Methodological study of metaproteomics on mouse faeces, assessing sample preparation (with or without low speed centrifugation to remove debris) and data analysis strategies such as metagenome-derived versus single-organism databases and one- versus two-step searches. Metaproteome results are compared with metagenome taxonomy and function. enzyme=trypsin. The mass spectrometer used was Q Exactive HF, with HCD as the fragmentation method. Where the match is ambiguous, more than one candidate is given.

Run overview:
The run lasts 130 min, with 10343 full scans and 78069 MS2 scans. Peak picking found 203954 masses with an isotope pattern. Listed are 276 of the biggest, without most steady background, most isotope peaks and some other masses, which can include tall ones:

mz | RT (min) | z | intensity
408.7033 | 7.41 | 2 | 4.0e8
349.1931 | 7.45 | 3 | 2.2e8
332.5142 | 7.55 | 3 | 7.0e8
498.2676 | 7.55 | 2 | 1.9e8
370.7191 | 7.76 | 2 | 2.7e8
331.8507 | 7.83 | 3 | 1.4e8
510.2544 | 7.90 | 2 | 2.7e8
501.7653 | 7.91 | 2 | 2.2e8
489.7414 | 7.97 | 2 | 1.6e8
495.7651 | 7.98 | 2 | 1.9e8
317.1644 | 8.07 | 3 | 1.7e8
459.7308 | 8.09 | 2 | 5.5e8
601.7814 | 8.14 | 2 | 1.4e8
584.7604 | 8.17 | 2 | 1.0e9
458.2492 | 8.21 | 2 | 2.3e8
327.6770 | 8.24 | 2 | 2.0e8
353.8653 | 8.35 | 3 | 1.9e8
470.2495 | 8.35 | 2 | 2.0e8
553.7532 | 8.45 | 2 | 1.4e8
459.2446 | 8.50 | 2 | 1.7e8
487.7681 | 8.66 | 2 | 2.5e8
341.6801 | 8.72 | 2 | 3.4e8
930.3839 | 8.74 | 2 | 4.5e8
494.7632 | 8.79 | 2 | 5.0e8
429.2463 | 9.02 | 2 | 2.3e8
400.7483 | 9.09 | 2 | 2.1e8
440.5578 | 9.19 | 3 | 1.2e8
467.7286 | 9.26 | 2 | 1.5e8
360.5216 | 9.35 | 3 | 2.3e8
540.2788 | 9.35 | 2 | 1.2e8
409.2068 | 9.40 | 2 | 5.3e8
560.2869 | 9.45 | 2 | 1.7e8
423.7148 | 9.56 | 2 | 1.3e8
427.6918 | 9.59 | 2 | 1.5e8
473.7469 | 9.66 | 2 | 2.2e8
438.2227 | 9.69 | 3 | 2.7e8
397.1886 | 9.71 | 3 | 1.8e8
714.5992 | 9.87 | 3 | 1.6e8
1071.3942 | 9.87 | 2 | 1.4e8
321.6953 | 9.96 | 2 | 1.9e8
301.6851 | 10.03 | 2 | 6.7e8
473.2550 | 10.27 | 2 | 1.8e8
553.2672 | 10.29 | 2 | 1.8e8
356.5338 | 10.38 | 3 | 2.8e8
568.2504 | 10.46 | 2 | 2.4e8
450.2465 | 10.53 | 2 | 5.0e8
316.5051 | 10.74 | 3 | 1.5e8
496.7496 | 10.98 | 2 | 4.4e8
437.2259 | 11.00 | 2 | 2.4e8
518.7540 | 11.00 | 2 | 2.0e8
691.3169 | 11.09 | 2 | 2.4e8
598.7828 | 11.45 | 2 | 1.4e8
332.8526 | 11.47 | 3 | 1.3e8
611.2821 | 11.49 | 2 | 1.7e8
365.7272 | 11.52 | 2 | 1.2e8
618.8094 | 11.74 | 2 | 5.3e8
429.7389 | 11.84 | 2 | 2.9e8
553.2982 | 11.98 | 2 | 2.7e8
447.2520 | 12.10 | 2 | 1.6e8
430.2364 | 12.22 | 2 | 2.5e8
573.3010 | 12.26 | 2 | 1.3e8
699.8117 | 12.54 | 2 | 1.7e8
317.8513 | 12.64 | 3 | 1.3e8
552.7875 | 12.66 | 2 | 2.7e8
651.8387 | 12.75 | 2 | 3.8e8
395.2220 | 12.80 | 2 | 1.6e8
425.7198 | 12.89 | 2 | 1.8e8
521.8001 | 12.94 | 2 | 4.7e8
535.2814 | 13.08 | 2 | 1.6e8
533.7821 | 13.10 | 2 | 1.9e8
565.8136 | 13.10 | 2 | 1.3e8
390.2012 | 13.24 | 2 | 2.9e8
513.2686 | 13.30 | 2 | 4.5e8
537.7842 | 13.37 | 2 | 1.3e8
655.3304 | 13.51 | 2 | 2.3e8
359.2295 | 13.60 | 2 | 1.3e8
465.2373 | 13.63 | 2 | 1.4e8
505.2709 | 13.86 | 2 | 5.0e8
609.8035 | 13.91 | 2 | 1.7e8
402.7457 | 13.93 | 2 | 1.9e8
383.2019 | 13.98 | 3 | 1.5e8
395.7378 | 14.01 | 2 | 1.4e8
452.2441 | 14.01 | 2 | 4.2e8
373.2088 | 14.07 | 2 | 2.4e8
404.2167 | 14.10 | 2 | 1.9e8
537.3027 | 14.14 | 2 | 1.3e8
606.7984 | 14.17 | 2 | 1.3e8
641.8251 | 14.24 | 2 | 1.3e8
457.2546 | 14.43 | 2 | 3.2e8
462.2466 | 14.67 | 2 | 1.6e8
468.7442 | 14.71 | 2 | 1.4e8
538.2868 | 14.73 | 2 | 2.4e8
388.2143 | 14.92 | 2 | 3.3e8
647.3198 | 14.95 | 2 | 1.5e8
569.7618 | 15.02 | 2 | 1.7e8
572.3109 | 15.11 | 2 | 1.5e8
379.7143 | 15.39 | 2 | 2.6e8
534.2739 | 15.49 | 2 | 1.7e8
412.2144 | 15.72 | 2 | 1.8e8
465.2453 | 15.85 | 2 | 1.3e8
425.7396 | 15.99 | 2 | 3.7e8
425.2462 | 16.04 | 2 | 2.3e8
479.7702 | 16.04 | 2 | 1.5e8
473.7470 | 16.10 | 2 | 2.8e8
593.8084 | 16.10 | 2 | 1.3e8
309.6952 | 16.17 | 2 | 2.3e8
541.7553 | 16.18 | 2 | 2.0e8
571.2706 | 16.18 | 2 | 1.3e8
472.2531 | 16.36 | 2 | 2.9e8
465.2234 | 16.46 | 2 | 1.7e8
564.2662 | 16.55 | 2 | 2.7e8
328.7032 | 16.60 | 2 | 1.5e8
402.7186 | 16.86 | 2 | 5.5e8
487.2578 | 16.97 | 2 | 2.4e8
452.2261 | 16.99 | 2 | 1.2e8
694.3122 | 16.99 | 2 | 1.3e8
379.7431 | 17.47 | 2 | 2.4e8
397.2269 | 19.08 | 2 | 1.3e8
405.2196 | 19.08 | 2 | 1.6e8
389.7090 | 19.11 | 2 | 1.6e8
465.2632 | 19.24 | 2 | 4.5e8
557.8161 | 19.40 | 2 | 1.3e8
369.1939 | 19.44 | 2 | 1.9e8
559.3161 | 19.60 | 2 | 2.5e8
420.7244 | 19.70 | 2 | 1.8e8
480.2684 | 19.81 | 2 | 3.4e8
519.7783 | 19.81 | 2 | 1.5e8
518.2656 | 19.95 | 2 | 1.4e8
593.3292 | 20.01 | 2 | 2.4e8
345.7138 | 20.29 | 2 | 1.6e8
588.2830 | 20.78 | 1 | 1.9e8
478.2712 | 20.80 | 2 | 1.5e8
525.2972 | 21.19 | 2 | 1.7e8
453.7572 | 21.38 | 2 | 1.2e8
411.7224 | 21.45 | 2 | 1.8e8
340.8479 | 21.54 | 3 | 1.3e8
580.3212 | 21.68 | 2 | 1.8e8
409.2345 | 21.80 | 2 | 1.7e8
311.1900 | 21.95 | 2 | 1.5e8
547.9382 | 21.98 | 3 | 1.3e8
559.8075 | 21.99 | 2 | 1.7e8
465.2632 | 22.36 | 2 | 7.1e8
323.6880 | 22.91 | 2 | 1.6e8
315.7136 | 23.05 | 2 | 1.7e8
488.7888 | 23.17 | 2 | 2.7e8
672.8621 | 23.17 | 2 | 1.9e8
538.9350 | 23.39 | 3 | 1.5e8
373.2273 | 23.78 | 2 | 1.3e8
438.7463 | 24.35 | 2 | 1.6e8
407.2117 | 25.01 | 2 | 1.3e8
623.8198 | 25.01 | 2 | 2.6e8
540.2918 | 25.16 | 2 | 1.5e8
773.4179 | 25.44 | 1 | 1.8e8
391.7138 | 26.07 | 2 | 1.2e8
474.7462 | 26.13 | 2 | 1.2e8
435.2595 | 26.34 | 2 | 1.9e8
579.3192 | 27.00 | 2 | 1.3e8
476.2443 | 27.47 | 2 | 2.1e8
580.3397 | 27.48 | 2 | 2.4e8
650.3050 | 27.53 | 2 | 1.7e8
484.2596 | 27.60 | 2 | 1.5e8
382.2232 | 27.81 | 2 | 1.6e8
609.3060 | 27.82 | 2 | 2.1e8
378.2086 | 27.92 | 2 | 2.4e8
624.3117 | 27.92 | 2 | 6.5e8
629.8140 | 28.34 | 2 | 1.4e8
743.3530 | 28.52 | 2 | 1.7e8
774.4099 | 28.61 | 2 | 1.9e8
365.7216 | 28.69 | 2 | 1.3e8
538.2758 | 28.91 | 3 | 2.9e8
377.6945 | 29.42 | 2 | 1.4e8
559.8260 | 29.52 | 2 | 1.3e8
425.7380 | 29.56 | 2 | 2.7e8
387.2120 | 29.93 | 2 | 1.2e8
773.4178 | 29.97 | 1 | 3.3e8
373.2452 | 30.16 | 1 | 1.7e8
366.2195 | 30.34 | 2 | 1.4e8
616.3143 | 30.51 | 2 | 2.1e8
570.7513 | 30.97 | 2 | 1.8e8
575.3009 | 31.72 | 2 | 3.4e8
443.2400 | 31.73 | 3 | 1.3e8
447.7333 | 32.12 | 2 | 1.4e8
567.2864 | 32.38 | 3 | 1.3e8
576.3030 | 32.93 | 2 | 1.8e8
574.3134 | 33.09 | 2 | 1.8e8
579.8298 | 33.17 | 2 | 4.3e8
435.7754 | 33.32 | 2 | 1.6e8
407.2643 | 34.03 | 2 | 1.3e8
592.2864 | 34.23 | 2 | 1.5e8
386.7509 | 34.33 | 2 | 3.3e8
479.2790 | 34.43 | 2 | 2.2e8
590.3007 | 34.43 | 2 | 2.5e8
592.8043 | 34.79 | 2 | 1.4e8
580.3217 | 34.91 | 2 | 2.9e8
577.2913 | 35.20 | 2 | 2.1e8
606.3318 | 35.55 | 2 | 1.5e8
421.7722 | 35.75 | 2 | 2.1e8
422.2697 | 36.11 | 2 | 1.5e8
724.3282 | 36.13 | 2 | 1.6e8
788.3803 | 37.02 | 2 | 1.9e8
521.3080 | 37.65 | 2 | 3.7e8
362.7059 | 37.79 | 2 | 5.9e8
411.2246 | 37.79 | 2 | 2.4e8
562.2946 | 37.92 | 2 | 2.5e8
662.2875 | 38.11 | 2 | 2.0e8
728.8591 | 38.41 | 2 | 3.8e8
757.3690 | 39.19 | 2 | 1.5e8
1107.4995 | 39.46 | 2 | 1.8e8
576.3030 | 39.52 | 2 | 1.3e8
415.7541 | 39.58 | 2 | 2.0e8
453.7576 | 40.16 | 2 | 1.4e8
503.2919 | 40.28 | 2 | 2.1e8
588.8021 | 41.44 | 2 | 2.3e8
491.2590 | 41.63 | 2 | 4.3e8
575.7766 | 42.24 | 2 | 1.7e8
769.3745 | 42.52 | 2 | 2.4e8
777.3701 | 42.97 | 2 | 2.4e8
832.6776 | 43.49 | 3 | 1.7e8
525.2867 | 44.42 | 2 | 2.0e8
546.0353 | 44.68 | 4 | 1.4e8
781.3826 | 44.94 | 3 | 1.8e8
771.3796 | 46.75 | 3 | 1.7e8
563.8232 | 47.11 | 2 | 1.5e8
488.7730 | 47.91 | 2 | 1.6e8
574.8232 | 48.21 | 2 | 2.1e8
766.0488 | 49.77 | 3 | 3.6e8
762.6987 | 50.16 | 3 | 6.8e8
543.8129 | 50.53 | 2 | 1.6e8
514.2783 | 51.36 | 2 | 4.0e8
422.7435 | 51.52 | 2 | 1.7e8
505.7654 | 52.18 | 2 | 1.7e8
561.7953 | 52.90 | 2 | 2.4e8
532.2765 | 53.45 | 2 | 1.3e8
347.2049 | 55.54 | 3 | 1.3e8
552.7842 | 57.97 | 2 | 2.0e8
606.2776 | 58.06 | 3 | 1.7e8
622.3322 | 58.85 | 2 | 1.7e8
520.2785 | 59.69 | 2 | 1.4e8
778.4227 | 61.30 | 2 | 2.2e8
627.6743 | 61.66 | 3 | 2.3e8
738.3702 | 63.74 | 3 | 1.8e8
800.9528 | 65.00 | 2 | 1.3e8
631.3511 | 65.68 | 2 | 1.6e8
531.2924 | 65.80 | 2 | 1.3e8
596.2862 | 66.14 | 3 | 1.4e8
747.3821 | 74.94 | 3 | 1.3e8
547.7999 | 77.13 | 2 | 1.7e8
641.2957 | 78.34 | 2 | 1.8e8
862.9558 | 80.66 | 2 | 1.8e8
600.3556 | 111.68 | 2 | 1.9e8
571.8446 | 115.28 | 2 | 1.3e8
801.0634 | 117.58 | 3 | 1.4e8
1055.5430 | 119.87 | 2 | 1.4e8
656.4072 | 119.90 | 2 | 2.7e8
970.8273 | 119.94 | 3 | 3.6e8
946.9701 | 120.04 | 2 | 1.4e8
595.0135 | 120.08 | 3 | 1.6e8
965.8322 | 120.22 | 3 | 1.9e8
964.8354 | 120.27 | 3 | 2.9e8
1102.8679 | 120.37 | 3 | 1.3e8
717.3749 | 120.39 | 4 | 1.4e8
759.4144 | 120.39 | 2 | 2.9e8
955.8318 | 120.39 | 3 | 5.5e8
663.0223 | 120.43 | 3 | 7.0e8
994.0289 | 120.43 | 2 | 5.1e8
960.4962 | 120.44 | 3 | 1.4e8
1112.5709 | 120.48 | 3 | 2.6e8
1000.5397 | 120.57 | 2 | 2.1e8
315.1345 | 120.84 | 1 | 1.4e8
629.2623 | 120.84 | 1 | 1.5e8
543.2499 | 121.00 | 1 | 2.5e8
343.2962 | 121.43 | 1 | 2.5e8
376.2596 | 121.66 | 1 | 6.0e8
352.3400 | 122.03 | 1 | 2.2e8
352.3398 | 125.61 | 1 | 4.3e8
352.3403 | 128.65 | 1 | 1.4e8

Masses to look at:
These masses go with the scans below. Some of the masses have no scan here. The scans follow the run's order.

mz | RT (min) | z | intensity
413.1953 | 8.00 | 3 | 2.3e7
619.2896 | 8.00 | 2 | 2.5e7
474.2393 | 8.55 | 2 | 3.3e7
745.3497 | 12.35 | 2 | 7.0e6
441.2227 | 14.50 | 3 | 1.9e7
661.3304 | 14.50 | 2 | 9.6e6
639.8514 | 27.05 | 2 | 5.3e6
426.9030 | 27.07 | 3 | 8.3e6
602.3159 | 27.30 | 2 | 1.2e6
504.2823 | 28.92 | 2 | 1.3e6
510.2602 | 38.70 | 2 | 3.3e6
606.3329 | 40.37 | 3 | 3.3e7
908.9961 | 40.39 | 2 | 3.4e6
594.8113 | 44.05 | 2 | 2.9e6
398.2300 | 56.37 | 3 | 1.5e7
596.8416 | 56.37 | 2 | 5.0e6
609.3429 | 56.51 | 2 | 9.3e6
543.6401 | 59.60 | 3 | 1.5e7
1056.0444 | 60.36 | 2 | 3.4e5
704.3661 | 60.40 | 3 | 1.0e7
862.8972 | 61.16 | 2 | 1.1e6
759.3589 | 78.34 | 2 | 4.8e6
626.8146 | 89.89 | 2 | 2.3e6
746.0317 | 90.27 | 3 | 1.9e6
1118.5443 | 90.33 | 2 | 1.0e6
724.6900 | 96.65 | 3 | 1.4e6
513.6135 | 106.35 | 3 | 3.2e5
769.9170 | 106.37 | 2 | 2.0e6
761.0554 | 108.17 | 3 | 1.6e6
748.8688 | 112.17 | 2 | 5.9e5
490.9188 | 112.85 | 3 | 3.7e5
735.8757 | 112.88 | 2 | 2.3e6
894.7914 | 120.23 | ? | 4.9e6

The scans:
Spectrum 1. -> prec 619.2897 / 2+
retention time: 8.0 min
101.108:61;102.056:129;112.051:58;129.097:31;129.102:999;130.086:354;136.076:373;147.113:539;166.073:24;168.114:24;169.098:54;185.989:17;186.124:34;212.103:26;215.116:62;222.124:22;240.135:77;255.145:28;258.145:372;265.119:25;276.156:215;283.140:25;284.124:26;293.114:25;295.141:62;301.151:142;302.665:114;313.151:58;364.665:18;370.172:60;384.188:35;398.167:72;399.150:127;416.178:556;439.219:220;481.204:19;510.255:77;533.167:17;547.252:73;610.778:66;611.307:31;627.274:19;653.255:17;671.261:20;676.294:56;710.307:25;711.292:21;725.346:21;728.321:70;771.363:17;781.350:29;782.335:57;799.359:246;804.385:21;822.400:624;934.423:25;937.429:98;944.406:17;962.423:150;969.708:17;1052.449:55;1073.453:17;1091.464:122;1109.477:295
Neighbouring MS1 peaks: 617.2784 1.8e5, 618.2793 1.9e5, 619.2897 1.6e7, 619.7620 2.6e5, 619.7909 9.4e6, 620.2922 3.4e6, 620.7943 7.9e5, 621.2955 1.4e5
Assignments: y1 (147.113), y2 (276.156), y3 (439.219), y4 (510.255), y5 (611.307), y6 (725.346), y7 (822.400), y8 (937.429), y9 (1052.449), y10 (1109.477), b2 (186.124), b3 (301.151), b4 (416.178), b6 (627.274), b7 (728.321), b7++ (364.665), b8 (799.359), b9 (962.423), b10 (1091.464), y1-H2O (129.102), y1-NH3 (130.086), y2-H2O (258.145), y7-H2O (804.385), b2-H2O (168.114), b2-NH3 (169.098), b3-H2O (283.140), b3-NH3 (284.124), b4-H2O (398.167), b4-NH3 (399.150), b7-H2O (710.307), b7-NH3 (711.292), b8-H2O (781.350), b8-NH3 (782.335), b9-H2O (944.406), b10-H2O (1073.453), a1 (101.108), a8 (771.363), a9 (934.423), precursor-NH3++ (610.778), int PN (212.103), int YE-CO (265.119), int YE (293.114), int PNT-H2O (295.141), int PNT (313.151), int PNTA (384.188), int PNTAY (547.252), int PNTAYE (676.294), imm. E (102.056), imm. Y (136.076)
Suggested sequence: KGDDPNTAYEK, probability 0.99

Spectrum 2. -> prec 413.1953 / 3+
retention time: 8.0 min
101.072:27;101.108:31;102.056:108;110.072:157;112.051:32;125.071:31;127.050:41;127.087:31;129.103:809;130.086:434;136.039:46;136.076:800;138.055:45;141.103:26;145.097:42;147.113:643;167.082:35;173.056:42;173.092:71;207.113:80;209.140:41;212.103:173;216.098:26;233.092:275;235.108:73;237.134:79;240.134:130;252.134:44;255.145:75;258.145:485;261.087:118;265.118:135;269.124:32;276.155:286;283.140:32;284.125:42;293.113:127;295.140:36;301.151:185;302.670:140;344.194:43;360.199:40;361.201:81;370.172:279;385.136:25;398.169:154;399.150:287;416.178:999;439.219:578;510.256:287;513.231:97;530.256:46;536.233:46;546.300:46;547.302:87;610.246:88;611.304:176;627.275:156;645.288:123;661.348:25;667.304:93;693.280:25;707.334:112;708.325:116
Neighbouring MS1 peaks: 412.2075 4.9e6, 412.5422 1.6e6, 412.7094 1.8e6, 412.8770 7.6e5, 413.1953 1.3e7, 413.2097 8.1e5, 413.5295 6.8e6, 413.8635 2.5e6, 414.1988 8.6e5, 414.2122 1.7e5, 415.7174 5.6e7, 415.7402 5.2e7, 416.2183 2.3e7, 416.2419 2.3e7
Same neutral mass as scan 1, at another charge and at about the same time. Shared peaks include that scan's b3, b4, b6, y1, y2, y3, y4 and y5.
Assignments: y1 (147.113), y2 (276.155), y3 (439.219), y4 (510.256), y5 (611.304), b3 (301.151), b4 (416.178), b5 (513.231), b6 (627.275), y1-H2O (129.103), y1-NH3 (130.086), y2-H2O (258.145), y6-H2O (707.334), y6-NH3 (708.325), b3-H2O (283.140), b3-NH3 (284.125), b4-H2O (398.169), b4-NH3 (399.150), b6-NH3 (610.246), a1 (101.108), int TA-CO (145.097), int GD (173.056), int TA (173.092), int AY-CO (207.113), int PN (212.103), int NT (216.098), int AY (235.108), int YE-CO (265.118), int YE (293.113), int GDDP (385.136), imm. E (102.056), imm. Y (136.076)
Suggested sequence: KGDDPNTAYEK, probability 0.99

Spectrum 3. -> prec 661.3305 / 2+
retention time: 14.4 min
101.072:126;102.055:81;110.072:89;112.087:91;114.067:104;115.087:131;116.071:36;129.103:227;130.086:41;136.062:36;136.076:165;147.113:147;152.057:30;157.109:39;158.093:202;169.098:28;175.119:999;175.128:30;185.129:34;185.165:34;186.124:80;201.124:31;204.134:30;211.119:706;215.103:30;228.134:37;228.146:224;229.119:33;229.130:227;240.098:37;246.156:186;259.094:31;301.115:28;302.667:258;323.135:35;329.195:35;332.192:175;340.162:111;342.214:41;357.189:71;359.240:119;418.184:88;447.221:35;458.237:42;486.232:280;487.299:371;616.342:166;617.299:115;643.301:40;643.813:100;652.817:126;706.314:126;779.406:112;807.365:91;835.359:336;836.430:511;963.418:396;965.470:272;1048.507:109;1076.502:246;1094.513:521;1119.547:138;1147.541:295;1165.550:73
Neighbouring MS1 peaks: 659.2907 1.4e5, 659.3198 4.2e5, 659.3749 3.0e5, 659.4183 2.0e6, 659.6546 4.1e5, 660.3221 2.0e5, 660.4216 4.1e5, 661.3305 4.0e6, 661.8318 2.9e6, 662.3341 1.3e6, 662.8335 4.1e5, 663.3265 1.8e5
Assignments: y1 (175.119), y2 (246.156), y3 (359.240), y4 (487.299), y5 (616.342), y6 (779.406), y7 (836.430), y8 (965.470), y9 (1094.513), b2 (228.146), b3 (357.189), b4 (486.232), b6 (706.314), b7 (835.359), b7++ (418.184), b8 (963.418), b9 (1076.502), b10 (1147.541), y1-H2O (157.109), y1-NH3 (158.093), y2-NH3 (229.130), y3-NH3 (342.214), y10-NH3++ (617.299), b2-NH3 (211.119), b3-NH3 (340.162), a3 (329.195), a4 (458.237), a7 (807.365), a9 (1048.507), a10 (1119.547), precursor-NH3++ (652.817), int IA (185.129), int EE (259.094), imm. Q (101.072), imm. E (102.055), imm. R-NH3 (112.087), imm. Y (136.076)
Suggested sequence: AREEGYEQIAR, probability 0.99

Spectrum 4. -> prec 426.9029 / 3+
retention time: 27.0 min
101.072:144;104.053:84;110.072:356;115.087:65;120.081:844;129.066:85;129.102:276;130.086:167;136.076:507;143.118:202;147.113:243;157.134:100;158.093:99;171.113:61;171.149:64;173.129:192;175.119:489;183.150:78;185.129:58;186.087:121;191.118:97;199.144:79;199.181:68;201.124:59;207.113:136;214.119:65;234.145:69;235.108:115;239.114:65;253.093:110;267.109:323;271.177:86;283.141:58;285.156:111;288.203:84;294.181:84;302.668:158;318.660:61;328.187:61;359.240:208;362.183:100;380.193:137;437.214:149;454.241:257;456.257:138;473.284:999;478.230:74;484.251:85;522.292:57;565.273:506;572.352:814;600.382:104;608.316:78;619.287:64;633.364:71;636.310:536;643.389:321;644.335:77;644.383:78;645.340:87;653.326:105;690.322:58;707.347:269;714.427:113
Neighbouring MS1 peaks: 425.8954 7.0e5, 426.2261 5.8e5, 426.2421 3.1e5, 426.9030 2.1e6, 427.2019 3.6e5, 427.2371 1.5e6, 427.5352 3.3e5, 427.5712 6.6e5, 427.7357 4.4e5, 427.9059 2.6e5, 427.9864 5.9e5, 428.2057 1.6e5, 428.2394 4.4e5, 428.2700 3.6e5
Assignments: y1 (175.119), y2 (288.203), y3 (359.240), y4 (473.284), y5 (572.352), y6 (643.389), y7 (714.427), b2 (267.109), b3 (380.193), b4 (437.214), b5 (565.273), b5++ (283.141), b6 (636.310), b6++ (318.660), b7 (707.347), y1-NH3 (158.093), y2-NH3 (271.177), y4-NH3 (456.257), b3-H2O (362.183), b6-NH3 (619.287), b7-NH3 (690.322), a2 (239.114), a6 (608.316), int IG-CO (143.118), int AL-CO (157.134), int IG (171.113), int AL (185.129), int GQ (186.087), int VN (214.119), int AVN (285.156), imm. Q (101.072), imm. H (110.072)
Suggested sequence: HEIGQAAVNALR, probability 0.99

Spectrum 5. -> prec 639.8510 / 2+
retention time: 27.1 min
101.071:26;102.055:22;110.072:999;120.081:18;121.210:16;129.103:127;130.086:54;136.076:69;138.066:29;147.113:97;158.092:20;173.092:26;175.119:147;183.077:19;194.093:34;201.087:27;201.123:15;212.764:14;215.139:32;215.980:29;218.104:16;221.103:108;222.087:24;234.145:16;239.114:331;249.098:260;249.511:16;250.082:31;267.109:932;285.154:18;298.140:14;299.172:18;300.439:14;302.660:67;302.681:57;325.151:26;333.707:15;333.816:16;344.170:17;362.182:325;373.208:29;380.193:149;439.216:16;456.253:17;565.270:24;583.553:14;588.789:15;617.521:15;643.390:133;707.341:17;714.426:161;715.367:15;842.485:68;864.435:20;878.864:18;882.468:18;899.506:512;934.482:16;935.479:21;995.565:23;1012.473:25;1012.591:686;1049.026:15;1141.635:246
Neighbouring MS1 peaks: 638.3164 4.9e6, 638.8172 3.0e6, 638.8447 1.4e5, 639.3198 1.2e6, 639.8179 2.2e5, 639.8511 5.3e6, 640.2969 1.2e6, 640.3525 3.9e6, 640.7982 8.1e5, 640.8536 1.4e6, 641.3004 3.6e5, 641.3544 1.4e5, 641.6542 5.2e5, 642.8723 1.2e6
The same neutral mass as scan 4, in a different charge state and at about the same time. Shared peaks include that scan's b2, b3, b5, b7, y1, y6 and y7.
Assignments: y1 (175.119), y6 (643.390), y7 (714.426), y8 (842.485), y9 (899.506), y10 (1012.591), y11 (1141.635), b2 (267.109), b3 (380.193), b5 (565.270), b7 (707.341), y1-NH3 (158.092), y4-NH3 (456.253), y10-NH3 (995.565), b2-H2O (249.098), b3-H2O (362.182), a2 (239.114), int AVN (285.154), int IGQ (299.172), imm. Q (101.071), imm. E (102.055), imm. H (110.072)
Suggested sequence: HEIGQAAVNALR, probability 0.99

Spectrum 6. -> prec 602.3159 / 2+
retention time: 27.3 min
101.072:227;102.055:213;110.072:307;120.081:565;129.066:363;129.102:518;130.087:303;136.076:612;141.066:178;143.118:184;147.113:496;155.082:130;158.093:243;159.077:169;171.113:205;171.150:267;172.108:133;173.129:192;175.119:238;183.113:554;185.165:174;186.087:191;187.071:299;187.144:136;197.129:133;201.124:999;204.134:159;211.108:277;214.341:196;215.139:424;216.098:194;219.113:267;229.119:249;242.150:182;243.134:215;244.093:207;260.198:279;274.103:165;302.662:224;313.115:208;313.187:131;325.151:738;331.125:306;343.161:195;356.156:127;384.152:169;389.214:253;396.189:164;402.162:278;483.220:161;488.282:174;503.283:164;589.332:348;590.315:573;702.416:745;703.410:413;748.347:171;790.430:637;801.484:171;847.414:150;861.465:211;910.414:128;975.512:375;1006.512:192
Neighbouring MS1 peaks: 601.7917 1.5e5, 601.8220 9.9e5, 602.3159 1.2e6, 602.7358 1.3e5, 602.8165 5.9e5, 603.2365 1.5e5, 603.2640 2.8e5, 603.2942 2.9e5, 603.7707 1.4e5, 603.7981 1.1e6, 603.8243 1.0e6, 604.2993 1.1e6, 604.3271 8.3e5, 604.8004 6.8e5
Assignments: y1 (147.113), y2 (260.198), y5 (503.283), y6 (590.315), y8 (790.430), y9 (861.465), y10 (975.512), b2 (229.119), b3 (343.161), y1-H2O (129.102), y1-NH3 (130.087), b2-H2O (211.108), b3-H2O (325.151), b4-H2O (396.189), b5-H2O (483.220), a1 (102.055), a2 (201.124), int GGE (244.093), int SGGE (331.125)
Suggested sequence: EVNASLSGGELK, probability 0.99

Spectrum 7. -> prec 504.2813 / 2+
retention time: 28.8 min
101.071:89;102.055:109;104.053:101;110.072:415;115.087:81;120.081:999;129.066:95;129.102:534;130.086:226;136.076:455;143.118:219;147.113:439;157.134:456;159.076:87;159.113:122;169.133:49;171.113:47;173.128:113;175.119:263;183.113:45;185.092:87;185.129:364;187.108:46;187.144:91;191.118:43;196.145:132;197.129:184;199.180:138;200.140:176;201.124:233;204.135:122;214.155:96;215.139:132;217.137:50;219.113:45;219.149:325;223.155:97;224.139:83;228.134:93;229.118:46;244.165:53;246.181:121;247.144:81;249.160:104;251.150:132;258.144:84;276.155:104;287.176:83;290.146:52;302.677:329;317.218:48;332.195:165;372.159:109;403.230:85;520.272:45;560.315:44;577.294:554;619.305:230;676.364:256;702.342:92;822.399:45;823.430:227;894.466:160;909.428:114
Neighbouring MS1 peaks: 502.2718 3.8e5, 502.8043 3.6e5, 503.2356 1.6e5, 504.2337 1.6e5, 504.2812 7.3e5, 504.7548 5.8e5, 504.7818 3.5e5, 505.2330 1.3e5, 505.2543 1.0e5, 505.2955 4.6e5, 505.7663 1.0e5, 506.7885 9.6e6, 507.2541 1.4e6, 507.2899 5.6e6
Assignments: y1 (147.113), y2 (204.135), y6 (520.272), y7 (577.294), y9 (823.430), y10 (894.466), b2 (185.129), b3 (332.195), b7 (676.364), y1-H2O (129.102), y1-NH3 (130.086), y2-NH3 (187.108), y3-NH3 (258.144), a2 (157.134), imm. F (120.081)
Suggested sequence: IAFVGSTGAGK, probability 0.50 or LAFVGSTGAGK, probability 0.50

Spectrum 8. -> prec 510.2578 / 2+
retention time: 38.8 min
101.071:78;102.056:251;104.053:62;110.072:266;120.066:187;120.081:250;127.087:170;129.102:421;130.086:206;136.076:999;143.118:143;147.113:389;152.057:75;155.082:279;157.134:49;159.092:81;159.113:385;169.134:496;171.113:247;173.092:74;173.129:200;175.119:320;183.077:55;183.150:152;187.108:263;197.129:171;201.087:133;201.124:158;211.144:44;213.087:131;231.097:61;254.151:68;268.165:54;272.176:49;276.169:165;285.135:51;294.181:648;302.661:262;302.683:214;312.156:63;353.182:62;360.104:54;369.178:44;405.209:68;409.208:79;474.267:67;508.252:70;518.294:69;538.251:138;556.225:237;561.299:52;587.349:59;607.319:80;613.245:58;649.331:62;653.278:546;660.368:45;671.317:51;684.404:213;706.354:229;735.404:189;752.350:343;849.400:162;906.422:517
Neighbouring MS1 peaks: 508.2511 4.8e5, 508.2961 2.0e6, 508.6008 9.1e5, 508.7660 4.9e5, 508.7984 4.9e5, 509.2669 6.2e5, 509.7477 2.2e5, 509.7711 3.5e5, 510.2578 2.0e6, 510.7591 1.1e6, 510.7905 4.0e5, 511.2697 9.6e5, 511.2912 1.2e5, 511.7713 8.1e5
Assignments: y1 (147.113), y2 (294.181), y3 (409.208), y4 (538.251), y5 (653.278), y6 (752.350), y7 (849.400), y8 (906.422), b2 (171.113), b3 (268.165), y1-H2O (129.102), y1-NH3 (130.086), y2-H2O (276.169), a2 (143.118), int GPV (254.151), int PVD (312.156), int DED (360.104), int GPVD (369.178), int PVDED (556.225), imm. E (102.056), imm. F (120.081)
Suggested sequence: IGPVDEDFK, probability 0.99

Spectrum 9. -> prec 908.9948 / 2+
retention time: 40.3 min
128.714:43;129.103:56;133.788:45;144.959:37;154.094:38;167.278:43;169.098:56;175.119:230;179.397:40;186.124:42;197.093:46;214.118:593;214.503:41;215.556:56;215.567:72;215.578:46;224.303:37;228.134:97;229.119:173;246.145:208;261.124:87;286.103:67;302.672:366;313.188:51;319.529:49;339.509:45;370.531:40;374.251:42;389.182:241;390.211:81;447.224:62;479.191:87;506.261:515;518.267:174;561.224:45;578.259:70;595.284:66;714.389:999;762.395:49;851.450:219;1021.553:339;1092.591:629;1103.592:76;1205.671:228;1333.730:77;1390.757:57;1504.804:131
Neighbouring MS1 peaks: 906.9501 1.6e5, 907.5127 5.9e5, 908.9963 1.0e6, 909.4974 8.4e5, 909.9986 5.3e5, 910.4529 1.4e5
Assignments: y1 (175.119), y4 (390.211), y6 (518.267), y8 (714.389), y9 (851.450), y11 (1021.553), y12 (1092.591), y13 (1205.671), y15 (1333.730), y16 (1390.757), y17 (1504.804), b2 (214.118), b3 (313.188), b12 (1103.592), b2-NH3 (197.093), b7-NH3 (595.284), a2 (186.124), int VGA (228.134)
Suggested sequence: VNVNGGAIALGHPVGASGAR, probability 0.99

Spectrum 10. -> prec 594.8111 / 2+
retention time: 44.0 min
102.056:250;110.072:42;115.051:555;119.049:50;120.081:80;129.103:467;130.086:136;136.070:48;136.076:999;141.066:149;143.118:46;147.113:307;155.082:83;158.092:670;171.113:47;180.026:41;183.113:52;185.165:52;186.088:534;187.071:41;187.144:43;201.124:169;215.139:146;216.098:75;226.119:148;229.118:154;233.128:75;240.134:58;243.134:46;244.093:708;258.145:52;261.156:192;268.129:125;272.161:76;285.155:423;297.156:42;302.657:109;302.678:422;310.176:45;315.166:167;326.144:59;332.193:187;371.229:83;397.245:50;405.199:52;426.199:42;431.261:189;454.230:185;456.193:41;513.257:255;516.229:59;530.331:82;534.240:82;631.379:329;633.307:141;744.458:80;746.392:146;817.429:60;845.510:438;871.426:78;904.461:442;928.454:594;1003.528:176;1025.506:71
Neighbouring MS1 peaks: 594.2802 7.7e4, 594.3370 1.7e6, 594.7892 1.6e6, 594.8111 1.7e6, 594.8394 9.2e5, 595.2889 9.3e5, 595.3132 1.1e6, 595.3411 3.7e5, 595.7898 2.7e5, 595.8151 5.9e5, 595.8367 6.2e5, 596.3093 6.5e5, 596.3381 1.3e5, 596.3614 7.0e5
Assignments: y1 (147.113), y3 (405.199), y4 (534.240), y5 (633.307), y6 (746.392), y7 (817.429), y8 (904.461), y9 (1003.528), b2 (186.088), b3 (285.155), y1-H2O (129.103), y1-NH3 (130.086), y2-H2O (258.145), y4-H2O (516.229), b3-NH3 (268.129), b5-NH3 (426.199), a2 (158.092), int SAL (272.161), int VSAL (371.229), imm. E (102.056)
Suggested sequence: NAVSALVEEEK, probability 0.99

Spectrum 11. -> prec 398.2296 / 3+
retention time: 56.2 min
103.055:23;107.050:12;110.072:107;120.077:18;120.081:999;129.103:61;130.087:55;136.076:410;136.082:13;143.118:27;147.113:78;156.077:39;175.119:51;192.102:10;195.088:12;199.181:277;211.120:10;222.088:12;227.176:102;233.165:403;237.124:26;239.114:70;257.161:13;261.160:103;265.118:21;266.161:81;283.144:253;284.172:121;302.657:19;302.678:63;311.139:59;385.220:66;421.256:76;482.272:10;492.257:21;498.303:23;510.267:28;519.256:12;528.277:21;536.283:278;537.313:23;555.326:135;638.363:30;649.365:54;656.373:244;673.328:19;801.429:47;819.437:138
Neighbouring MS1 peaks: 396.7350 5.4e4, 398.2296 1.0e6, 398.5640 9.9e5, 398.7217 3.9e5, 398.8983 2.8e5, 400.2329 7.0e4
Assignments: y1 (147.113), y2 (284.172), y3 (385.220), y4 (498.303), y5 (555.326), y6 (656.373), y7 (819.437), b2 (227.176), b4 (537.313), y1-H2O (129.103), y1-NH3 (130.087), y2-H2O (266.161), y7-H2O (801.429), a2 (199.181), int TH-CO (211.120), int LF-CO (233.165), int YT-CO (237.124), int TH (239.114), int LF (261.160), int YT (265.118), int FY-CO (283.144), int FY (311.139), imm. H (110.072), imm. F (120.081), imm. Y (136.076)
Suggested sequence: ILFYTGLTHK, probability 0.99

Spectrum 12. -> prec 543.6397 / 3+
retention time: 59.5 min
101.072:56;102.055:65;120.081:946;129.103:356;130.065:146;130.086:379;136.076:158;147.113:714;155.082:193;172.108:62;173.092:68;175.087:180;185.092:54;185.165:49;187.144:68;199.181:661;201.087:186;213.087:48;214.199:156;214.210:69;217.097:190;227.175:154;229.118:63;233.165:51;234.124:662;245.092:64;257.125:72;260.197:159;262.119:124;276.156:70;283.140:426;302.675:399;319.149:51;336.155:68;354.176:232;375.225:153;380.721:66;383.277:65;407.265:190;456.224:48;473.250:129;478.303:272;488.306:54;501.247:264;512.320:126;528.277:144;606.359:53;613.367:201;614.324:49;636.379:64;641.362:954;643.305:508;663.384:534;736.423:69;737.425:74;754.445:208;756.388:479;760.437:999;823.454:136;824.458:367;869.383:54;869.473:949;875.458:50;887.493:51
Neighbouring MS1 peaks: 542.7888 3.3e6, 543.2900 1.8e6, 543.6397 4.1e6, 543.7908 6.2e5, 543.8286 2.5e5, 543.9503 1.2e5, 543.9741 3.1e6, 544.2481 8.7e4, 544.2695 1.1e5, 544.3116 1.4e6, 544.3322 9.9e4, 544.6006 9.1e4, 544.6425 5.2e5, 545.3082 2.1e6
Assignments: y1 (147.113), y2 (260.197), y3 (407.265), y4 (478.303), y5 (606.359), y6 (663.384), y7 (760.437), y7++ (380.721), y8 (875.458), b3 (383.277), b4 (512.320), b5 (641.362), b6 (754.445), b7 (869.473), y1-H2O (129.103), y1-NH3 (130.086), b6-NH3 (737.425), a2 (185.165), a5 (613.367), int PG (155.082), int DP-CO (185.092), int DP (213.087), int ID (229.118), int GQA (257.125), int PGQ (283.140), int PGQA (354.176), int PGQAF (501.247), imm. Q (101.072), imm. E (102.055), imm. F (120.081)
Suggested sequence: VIR(me)EEIDPGQAFIK, probability 0.60 or VIRE(me)EIDPGQAFIK, probability 0.20

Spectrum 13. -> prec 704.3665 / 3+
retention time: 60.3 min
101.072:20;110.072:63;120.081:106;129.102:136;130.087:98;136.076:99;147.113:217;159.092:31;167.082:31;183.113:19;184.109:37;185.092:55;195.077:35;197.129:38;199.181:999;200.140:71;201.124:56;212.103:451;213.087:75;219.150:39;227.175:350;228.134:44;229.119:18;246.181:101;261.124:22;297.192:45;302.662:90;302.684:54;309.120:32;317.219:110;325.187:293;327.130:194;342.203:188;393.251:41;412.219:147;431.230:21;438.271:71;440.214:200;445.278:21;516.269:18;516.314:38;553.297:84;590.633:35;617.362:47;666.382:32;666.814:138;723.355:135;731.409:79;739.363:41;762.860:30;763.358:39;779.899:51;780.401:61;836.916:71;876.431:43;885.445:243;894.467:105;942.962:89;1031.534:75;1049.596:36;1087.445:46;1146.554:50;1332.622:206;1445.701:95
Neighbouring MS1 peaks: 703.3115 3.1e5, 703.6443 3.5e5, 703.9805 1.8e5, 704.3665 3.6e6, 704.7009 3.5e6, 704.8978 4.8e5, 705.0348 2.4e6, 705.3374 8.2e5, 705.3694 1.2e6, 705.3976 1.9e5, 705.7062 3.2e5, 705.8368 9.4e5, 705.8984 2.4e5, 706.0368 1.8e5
Assignments: y1 (147.113), y2 (246.181), y3 (317.219), y4 (445.278), y5 (516.314), y6 (617.362), y7 (731.409), y8 (894.467), y9 (1031.534), y9++ (516.269), y10 (1146.554), y12 (1332.622), y12++ (666.814), y13 (1445.701), y13++ (723.355), y14++ (779.899), y15++ (836.916), y16++ (885.445), y16+++ (590.633), y17++ (942.962), b2 (227.175), b3 (342.203), b5 (553.297), b6 (666.382), y1-H2O (129.102), y1-NH3 (130.087), a2 (199.181), int PN-CO (184.109), int DP-CO (185.092), int NI-CO (200.140), int LD-CO (201.124), int PN (212.103), int DP (213.087), int NI (228.134), int LD (229.119), int PNI (325.187), int DPN (327.130), int PNII (438.271), int LDPN (440.214), imm. Q (101.072), imm. H (110.072), imm. Y (136.076), y14++ 13C (780.401)
Suggested sequence: ILDPNIIGEDHYNTAQAVK, probability 0.99

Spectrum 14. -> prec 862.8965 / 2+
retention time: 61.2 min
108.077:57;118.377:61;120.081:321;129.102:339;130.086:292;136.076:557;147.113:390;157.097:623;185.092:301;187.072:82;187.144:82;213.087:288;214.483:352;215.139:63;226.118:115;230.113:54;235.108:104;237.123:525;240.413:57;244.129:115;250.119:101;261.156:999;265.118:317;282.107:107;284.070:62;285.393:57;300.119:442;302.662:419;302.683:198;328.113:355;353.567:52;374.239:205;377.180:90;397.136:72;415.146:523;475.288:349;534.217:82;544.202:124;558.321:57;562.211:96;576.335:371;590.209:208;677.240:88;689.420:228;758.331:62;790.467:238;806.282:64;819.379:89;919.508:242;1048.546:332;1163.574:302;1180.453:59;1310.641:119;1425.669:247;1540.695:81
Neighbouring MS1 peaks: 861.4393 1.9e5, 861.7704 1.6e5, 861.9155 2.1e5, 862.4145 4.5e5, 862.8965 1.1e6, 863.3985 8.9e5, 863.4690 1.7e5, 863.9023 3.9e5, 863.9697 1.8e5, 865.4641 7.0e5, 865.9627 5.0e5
Assignments: y1 (147.113), y2 (261.156), y3 (374.239), y4 (475.288), y5 (576.335), y6 (689.420), y7 (790.467), y8 (919.508), y9 (1048.546), y10 (1163.574), y11 (1310.641), y12 (1425.669), y13 (1540.695), y14++ (819.379), b2 (185.092), b3 (300.119), b4 (415.146), b5 (562.211), b6 (677.240), b7 (806.282), y1-H2O (129.102), y1-NH3 (130.086), y2-NH3 (244.129), y5-H2O (558.321), b3-H2O (282.107), b4-H2O (397.136), b5-H2O (544.202), a2 (157.097), a5 (534.217), int TL-CO (187.144), int PD (213.087), int TL (215.139), int PDD (328.113), int PDDFD (590.209), imm. F (120.081)
Suggested sequence: SPDDFDEETLTTINK, probability 0.99

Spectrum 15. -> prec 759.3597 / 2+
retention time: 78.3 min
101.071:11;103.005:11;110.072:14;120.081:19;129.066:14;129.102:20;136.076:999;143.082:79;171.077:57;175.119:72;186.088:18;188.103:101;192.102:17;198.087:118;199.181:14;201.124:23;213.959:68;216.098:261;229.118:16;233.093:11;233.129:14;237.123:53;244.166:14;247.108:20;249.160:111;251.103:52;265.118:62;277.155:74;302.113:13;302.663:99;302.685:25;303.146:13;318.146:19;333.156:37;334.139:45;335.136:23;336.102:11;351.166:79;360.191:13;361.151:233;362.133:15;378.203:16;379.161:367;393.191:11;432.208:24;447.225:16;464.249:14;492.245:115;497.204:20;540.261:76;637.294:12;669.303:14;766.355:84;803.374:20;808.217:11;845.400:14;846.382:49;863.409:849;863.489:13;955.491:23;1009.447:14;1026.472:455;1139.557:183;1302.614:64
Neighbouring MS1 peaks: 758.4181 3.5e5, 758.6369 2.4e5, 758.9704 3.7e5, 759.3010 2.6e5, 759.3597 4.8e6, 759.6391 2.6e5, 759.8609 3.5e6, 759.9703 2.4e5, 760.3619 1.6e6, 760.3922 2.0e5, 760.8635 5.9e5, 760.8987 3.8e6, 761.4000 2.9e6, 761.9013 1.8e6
Assignments: y1 (175.119), y3 (393.191), y4 (540.261), y5 (669.303), y6 (766.355), y7 (863.409), y7++ (432.208), y8 (1026.472), y9 (1139.557), y10 (1302.614), b2 (216.098), b3 (379.161), b4 (492.245), y7-H2O (845.400), y7-NH3 (846.382), y8-NH3 (1009.447), b2-H2O (198.087), b3-H2O (361.151), b3-NH3 (362.133), b5-H2O (637.294), a2 (188.103), a3 (351.166), a4 (464.249), int TY-CO (237.123), int TY-H2O (247.108), int YI-CO (249.160), int TY (265.118), int YI (277.155), int TYI-H2O (360.191), int TYI (378.203), imm. F (120.081), imm. Y (136.076)
Suggested sequence: NTYIYPPEFSMR, probability 0.99

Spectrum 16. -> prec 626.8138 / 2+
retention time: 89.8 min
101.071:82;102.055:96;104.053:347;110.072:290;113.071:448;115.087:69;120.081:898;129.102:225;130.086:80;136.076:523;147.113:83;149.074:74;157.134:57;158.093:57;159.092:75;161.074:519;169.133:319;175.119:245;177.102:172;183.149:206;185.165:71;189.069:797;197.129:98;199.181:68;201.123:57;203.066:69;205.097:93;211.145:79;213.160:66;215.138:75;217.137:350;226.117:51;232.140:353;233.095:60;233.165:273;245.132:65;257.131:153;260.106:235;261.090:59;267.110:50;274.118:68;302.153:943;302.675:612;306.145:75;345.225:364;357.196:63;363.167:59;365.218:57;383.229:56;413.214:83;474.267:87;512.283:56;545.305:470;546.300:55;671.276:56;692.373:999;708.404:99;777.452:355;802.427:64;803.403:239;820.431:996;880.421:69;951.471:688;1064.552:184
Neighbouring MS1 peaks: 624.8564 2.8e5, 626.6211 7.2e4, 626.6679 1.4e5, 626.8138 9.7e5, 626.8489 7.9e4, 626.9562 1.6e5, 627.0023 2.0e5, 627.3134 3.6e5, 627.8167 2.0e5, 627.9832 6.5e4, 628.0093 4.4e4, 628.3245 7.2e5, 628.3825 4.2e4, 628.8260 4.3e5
Assignments: y1 (175.119), y2 (232.140), y3 (345.225), y4 (474.267), y5 (545.305), y6 (692.373), y7 (820.431), y8 (951.471), y9 (1064.552), b2 (189.069), b3 (302.153), y1-NH3 (158.093), y7-H2O (802.427), y7-NH3 (803.403), a2 (161.074), int ML-CO (217.137), int ML (245.132), int MQ (260.106), imm. Q (101.071), imm. E (102.055), imm. M (104.053), imm. F (120.081)
Suggested sequence: GMLMQFAEIGR, probability 0.99

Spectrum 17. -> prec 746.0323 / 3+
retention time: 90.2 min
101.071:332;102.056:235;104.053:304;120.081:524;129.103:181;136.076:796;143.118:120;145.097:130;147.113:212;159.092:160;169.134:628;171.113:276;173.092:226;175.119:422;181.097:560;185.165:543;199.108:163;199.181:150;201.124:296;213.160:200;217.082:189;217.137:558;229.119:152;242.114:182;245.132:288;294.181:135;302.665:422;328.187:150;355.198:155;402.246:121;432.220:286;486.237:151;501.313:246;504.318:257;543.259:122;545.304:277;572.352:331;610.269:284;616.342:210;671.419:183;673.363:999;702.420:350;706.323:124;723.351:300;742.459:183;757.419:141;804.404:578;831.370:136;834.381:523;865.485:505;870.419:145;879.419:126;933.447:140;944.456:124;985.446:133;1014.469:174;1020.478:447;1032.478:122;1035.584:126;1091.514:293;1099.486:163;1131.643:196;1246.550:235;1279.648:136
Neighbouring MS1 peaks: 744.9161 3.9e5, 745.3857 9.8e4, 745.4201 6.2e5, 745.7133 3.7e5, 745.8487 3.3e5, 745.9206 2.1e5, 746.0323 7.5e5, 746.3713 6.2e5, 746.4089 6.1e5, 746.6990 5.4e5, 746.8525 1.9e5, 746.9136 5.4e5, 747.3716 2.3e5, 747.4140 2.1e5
Assignments: y1 (175.119), y3 (432.220), y4 (545.304), y5 (616.342), y6 (673.363), y7 (804.404), y8 (933.447), y9 (1020.478), y10 (1091.514), b5 (486.237), b6 (543.259), b7 (706.323), b8 (834.381), b10 (1032.478), b10-H2O (1014.469), int PSAV (355.198), imm. Q (101.071), imm. E (102.056), imm. M (104.053), imm. Y (136.076)
Suggested sequence: MPSAVGYQPTLASEMGALQER, probability 0.99

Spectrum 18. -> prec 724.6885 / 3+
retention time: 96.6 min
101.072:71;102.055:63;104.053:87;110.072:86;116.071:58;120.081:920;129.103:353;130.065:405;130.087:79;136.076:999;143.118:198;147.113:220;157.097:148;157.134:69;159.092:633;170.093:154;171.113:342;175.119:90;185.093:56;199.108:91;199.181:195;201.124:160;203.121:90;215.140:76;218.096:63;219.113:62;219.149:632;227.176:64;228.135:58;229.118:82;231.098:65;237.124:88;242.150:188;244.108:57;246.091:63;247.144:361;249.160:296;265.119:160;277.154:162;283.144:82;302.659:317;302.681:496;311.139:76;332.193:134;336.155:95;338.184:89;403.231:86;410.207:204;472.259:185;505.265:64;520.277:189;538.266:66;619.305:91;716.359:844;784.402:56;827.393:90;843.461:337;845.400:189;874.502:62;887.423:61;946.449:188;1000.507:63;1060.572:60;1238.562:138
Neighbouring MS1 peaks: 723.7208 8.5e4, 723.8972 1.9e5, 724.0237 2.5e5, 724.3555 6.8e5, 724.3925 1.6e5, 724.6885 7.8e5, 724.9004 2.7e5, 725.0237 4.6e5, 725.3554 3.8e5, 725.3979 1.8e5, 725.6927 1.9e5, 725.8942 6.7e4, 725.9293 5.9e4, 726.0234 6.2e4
Assignments: y1 (147.113), y3 (332.193), y4 (403.231), y6 (619.305), y7 (716.359), y8 (845.400), y9 (946.449), b2 (247.144), b3 (410.207), b7 (784.402), y1-H2O (129.103), y1-NH3 (130.087), y2-NH3 (201.124), y8-H2O (827.393), a2 (219.149), int VG (157.097), int PT-CO (171.113), int PS (185.093), int PT (199.108), int VGA (228.135), int TE (231.098), int GW (244.108), int YF-CO (283.144), int YF (311.139), imm. E (102.055), imm. F (120.081), imm. Y (136.076), imm. W (159.092)
Suggested sequence: FVYFVGAPTGWTEPSEANAK via the M+1 peak, probability 0.99

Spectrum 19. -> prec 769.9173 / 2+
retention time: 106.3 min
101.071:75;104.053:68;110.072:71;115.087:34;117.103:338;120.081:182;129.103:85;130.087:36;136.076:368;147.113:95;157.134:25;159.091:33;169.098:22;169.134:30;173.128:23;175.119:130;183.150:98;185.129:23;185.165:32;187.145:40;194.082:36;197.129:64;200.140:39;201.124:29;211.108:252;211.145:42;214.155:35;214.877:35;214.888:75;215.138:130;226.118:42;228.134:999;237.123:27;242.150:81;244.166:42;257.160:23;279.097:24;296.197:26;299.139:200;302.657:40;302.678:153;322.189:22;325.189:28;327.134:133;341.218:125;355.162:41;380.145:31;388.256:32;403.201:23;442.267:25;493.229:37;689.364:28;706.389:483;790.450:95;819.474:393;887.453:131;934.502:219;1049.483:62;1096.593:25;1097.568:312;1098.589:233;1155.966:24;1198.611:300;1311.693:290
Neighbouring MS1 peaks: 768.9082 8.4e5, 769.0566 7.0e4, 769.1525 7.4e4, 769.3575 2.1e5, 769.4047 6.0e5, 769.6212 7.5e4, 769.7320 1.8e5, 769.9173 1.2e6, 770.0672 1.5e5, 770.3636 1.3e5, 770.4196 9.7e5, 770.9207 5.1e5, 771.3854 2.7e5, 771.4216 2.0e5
Assignments: y1 (175.119), y2 (322.189), y6 (706.389), y7 (819.474), y8 (934.502), y9 (1097.568), y10 (1198.611), y11 (1311.693), b2 (228.134), b3 (341.218), b4 (442.267), y6-NH3 (689.364), b2-NH3 (211.108), a2 (200.140), int SL-CO (173.128), int LP-CO (183.150), int LT-CO (187.145), int LT-H2O (197.129), int SL (201.124), int LP (211.145), int QL-CO (214.155), int LT (215.138), int QL (242.150), int YD (279.097), int TYD (380.145), int LTYD (493.229), imm. Q (101.071), imm. F (120.081), imm. Y (136.076)
Suggested sequence: VQLTYDLPSSLFR, probability 0.99

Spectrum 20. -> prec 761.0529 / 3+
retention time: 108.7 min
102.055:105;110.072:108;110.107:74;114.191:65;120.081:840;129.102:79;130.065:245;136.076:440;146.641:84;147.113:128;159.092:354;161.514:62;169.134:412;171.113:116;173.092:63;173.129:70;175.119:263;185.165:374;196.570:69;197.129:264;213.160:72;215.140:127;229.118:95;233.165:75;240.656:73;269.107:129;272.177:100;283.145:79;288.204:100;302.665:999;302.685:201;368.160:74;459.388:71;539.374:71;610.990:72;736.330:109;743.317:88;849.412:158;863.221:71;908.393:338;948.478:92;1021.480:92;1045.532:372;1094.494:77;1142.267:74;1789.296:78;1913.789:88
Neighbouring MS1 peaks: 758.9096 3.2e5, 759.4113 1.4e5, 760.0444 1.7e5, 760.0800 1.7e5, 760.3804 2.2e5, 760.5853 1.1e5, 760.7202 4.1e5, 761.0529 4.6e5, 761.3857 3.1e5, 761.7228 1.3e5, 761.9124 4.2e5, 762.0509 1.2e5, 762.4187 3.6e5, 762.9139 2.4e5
Assignments: y1 (147.113), y6 (736.330), y7 (849.412), y8 (948.478), y9 (1045.532), b2 (269.107), b7 (908.393), b8 (1021.480), y1-H2O (129.102), b6-H2O (743.317), imm. E (102.055), imm. H (110.072), imm. F (120.081), imm. Y (136.076)
Suggested sequence: MHYETVFILTPVLSDQQMK via the M+1 peak, probability 0.90

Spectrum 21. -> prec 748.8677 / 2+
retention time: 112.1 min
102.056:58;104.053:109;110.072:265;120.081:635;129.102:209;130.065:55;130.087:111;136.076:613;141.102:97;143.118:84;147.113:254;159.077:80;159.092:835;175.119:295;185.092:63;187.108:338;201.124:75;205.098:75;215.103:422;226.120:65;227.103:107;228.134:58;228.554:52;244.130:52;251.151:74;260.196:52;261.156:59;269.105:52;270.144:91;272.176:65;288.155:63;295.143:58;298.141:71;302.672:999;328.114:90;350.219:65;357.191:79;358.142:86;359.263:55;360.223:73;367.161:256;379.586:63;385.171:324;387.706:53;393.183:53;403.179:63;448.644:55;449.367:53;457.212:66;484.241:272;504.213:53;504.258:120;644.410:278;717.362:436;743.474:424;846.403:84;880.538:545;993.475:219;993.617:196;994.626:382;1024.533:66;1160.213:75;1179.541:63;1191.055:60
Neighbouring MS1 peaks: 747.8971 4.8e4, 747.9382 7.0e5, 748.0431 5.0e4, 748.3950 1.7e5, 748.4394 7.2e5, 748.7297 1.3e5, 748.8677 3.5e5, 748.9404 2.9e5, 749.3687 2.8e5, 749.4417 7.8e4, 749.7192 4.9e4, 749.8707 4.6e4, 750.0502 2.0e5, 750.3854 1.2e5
Assignments: y1 (147.113), y2 (261.156), y3 (360.223), y6 (717.362), y7 (846.403), y8 (993.475), y9 (1179.541), b2 (205.098), b4 (504.258), y1-H2O (129.102), y1-NH3 (130.087), y2-NH3 (244.130), int GLW (357.191), int PEM (358.142), int PEMV (457.212), imm. E (102.056), imm. M (104.053), imm. F (120.081), imm. W (159.092)
Suggested sequence: FGLWFEPEMVNK, probability 0.99

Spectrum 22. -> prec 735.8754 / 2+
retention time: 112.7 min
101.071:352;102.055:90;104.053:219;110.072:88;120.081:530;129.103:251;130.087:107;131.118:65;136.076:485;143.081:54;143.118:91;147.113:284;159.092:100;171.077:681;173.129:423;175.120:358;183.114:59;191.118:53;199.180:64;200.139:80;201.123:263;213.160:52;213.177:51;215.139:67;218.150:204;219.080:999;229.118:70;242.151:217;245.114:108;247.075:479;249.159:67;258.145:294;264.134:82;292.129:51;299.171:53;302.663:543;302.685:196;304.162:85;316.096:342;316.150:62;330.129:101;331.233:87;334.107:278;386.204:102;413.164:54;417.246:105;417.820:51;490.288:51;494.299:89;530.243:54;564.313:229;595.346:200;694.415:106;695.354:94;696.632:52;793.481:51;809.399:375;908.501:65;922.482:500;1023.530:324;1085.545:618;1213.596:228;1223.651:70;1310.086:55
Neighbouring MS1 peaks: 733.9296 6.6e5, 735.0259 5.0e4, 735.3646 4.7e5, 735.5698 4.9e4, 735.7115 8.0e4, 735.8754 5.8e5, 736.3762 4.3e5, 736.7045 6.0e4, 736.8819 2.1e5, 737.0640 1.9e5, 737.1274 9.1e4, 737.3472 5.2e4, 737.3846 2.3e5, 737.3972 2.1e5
Assignments: y1 (175.120), y2 (304.162), y3 (417.246), y4 (564.313), y5 (695.354), y6 (809.399), y7 (922.482), y8 (1085.545), y9 (1213.596), b3 (258.145), b4 (386.204), int GIQ (299.171), imm. Q (101.071), imm. E (102.055), imm. M (104.053), imm. F (120.081), imm. Y (136.076)
Suggested sequence: SGIQYLNMFLER, probability 0.98

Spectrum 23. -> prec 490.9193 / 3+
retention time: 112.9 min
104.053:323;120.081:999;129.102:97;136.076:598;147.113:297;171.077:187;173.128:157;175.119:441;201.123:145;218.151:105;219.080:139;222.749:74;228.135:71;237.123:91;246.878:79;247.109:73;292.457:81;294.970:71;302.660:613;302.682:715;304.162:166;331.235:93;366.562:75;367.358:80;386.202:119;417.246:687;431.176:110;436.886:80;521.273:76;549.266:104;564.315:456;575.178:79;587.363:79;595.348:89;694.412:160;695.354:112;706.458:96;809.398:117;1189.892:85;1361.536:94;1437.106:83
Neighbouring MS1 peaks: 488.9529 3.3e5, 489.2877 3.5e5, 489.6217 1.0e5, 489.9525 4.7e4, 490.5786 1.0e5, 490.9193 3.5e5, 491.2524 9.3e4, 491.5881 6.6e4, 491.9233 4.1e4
Same neutral mass as scan 22, at another charge and at about the same time. Recurring here: scan 22's b4, y1, y2, y3, y4, y5 and y6.
Assignments: y1 (175.119), y2 (304.162), y3 (417.246), y4 (564.315), y5 (695.354), y6 (809.398), b4 (386.202), b5 (549.266), a5 (521.273), int LN (228.135), imm. M (104.053), imm. F (120.081), imm. Y (136.076)
Suggested sequence: SGIQYLNMFLER, probability 0.98

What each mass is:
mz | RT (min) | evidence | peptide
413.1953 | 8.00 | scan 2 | KGDDPNTAYEK
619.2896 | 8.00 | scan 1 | KGDDPNTAYEK
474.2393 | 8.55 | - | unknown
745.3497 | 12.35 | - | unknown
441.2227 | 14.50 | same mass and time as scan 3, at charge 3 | AREEGYEQIAR
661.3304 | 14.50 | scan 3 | AREEGYEQIAR
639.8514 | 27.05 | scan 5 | HEIGQAAVNALR
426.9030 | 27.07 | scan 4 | HEIGQAAVNALR
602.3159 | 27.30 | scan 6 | EVNASLSGGELK
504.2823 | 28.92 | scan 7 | IAFVGSTGAGK (I or L uncertain)
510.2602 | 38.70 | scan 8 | IGPVDEDFK
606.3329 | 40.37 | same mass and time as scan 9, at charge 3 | VNVNGGAIALGHPVGASGAR
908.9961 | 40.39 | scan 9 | VNVNGGAIALGHPVGASGAR
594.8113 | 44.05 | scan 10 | NAVSALVEEEK
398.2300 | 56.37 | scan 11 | ILFYTGLTHK
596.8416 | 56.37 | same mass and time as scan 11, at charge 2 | ILFYTGLTHK
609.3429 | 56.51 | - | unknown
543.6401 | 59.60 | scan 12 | VIR(me)EEIDPGQAFIK (uncertain)
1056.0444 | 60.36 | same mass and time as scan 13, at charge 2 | ILDPNIIGEDHYNTAQAVK
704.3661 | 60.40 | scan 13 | ILDPNIIGEDHYNTAQAVK
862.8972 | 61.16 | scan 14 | SPDDFDEETLTTINK
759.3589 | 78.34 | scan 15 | NTYIYPPEFSMR
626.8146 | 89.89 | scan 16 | GMLMQFAEIGR
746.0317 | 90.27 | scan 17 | MPSAVGYQPTLASEMGALQER
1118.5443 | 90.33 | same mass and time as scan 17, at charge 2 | MPSAVGYQPTLASEMGALQER
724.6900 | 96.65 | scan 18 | FVYFVGAPTGWTEPSEANAK via the M+1 peak
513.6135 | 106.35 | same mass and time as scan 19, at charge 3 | VQLTYDLPSSLFR
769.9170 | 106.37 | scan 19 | VQLTYDLPSSLFR
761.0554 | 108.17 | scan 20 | MHYETVFILTPVLSDQQMK via the M+1 peak
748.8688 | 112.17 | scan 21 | FGLWFEPEMVNK
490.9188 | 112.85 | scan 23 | SGIQYLNMFLER
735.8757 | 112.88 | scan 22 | SGIQYLNMFLER
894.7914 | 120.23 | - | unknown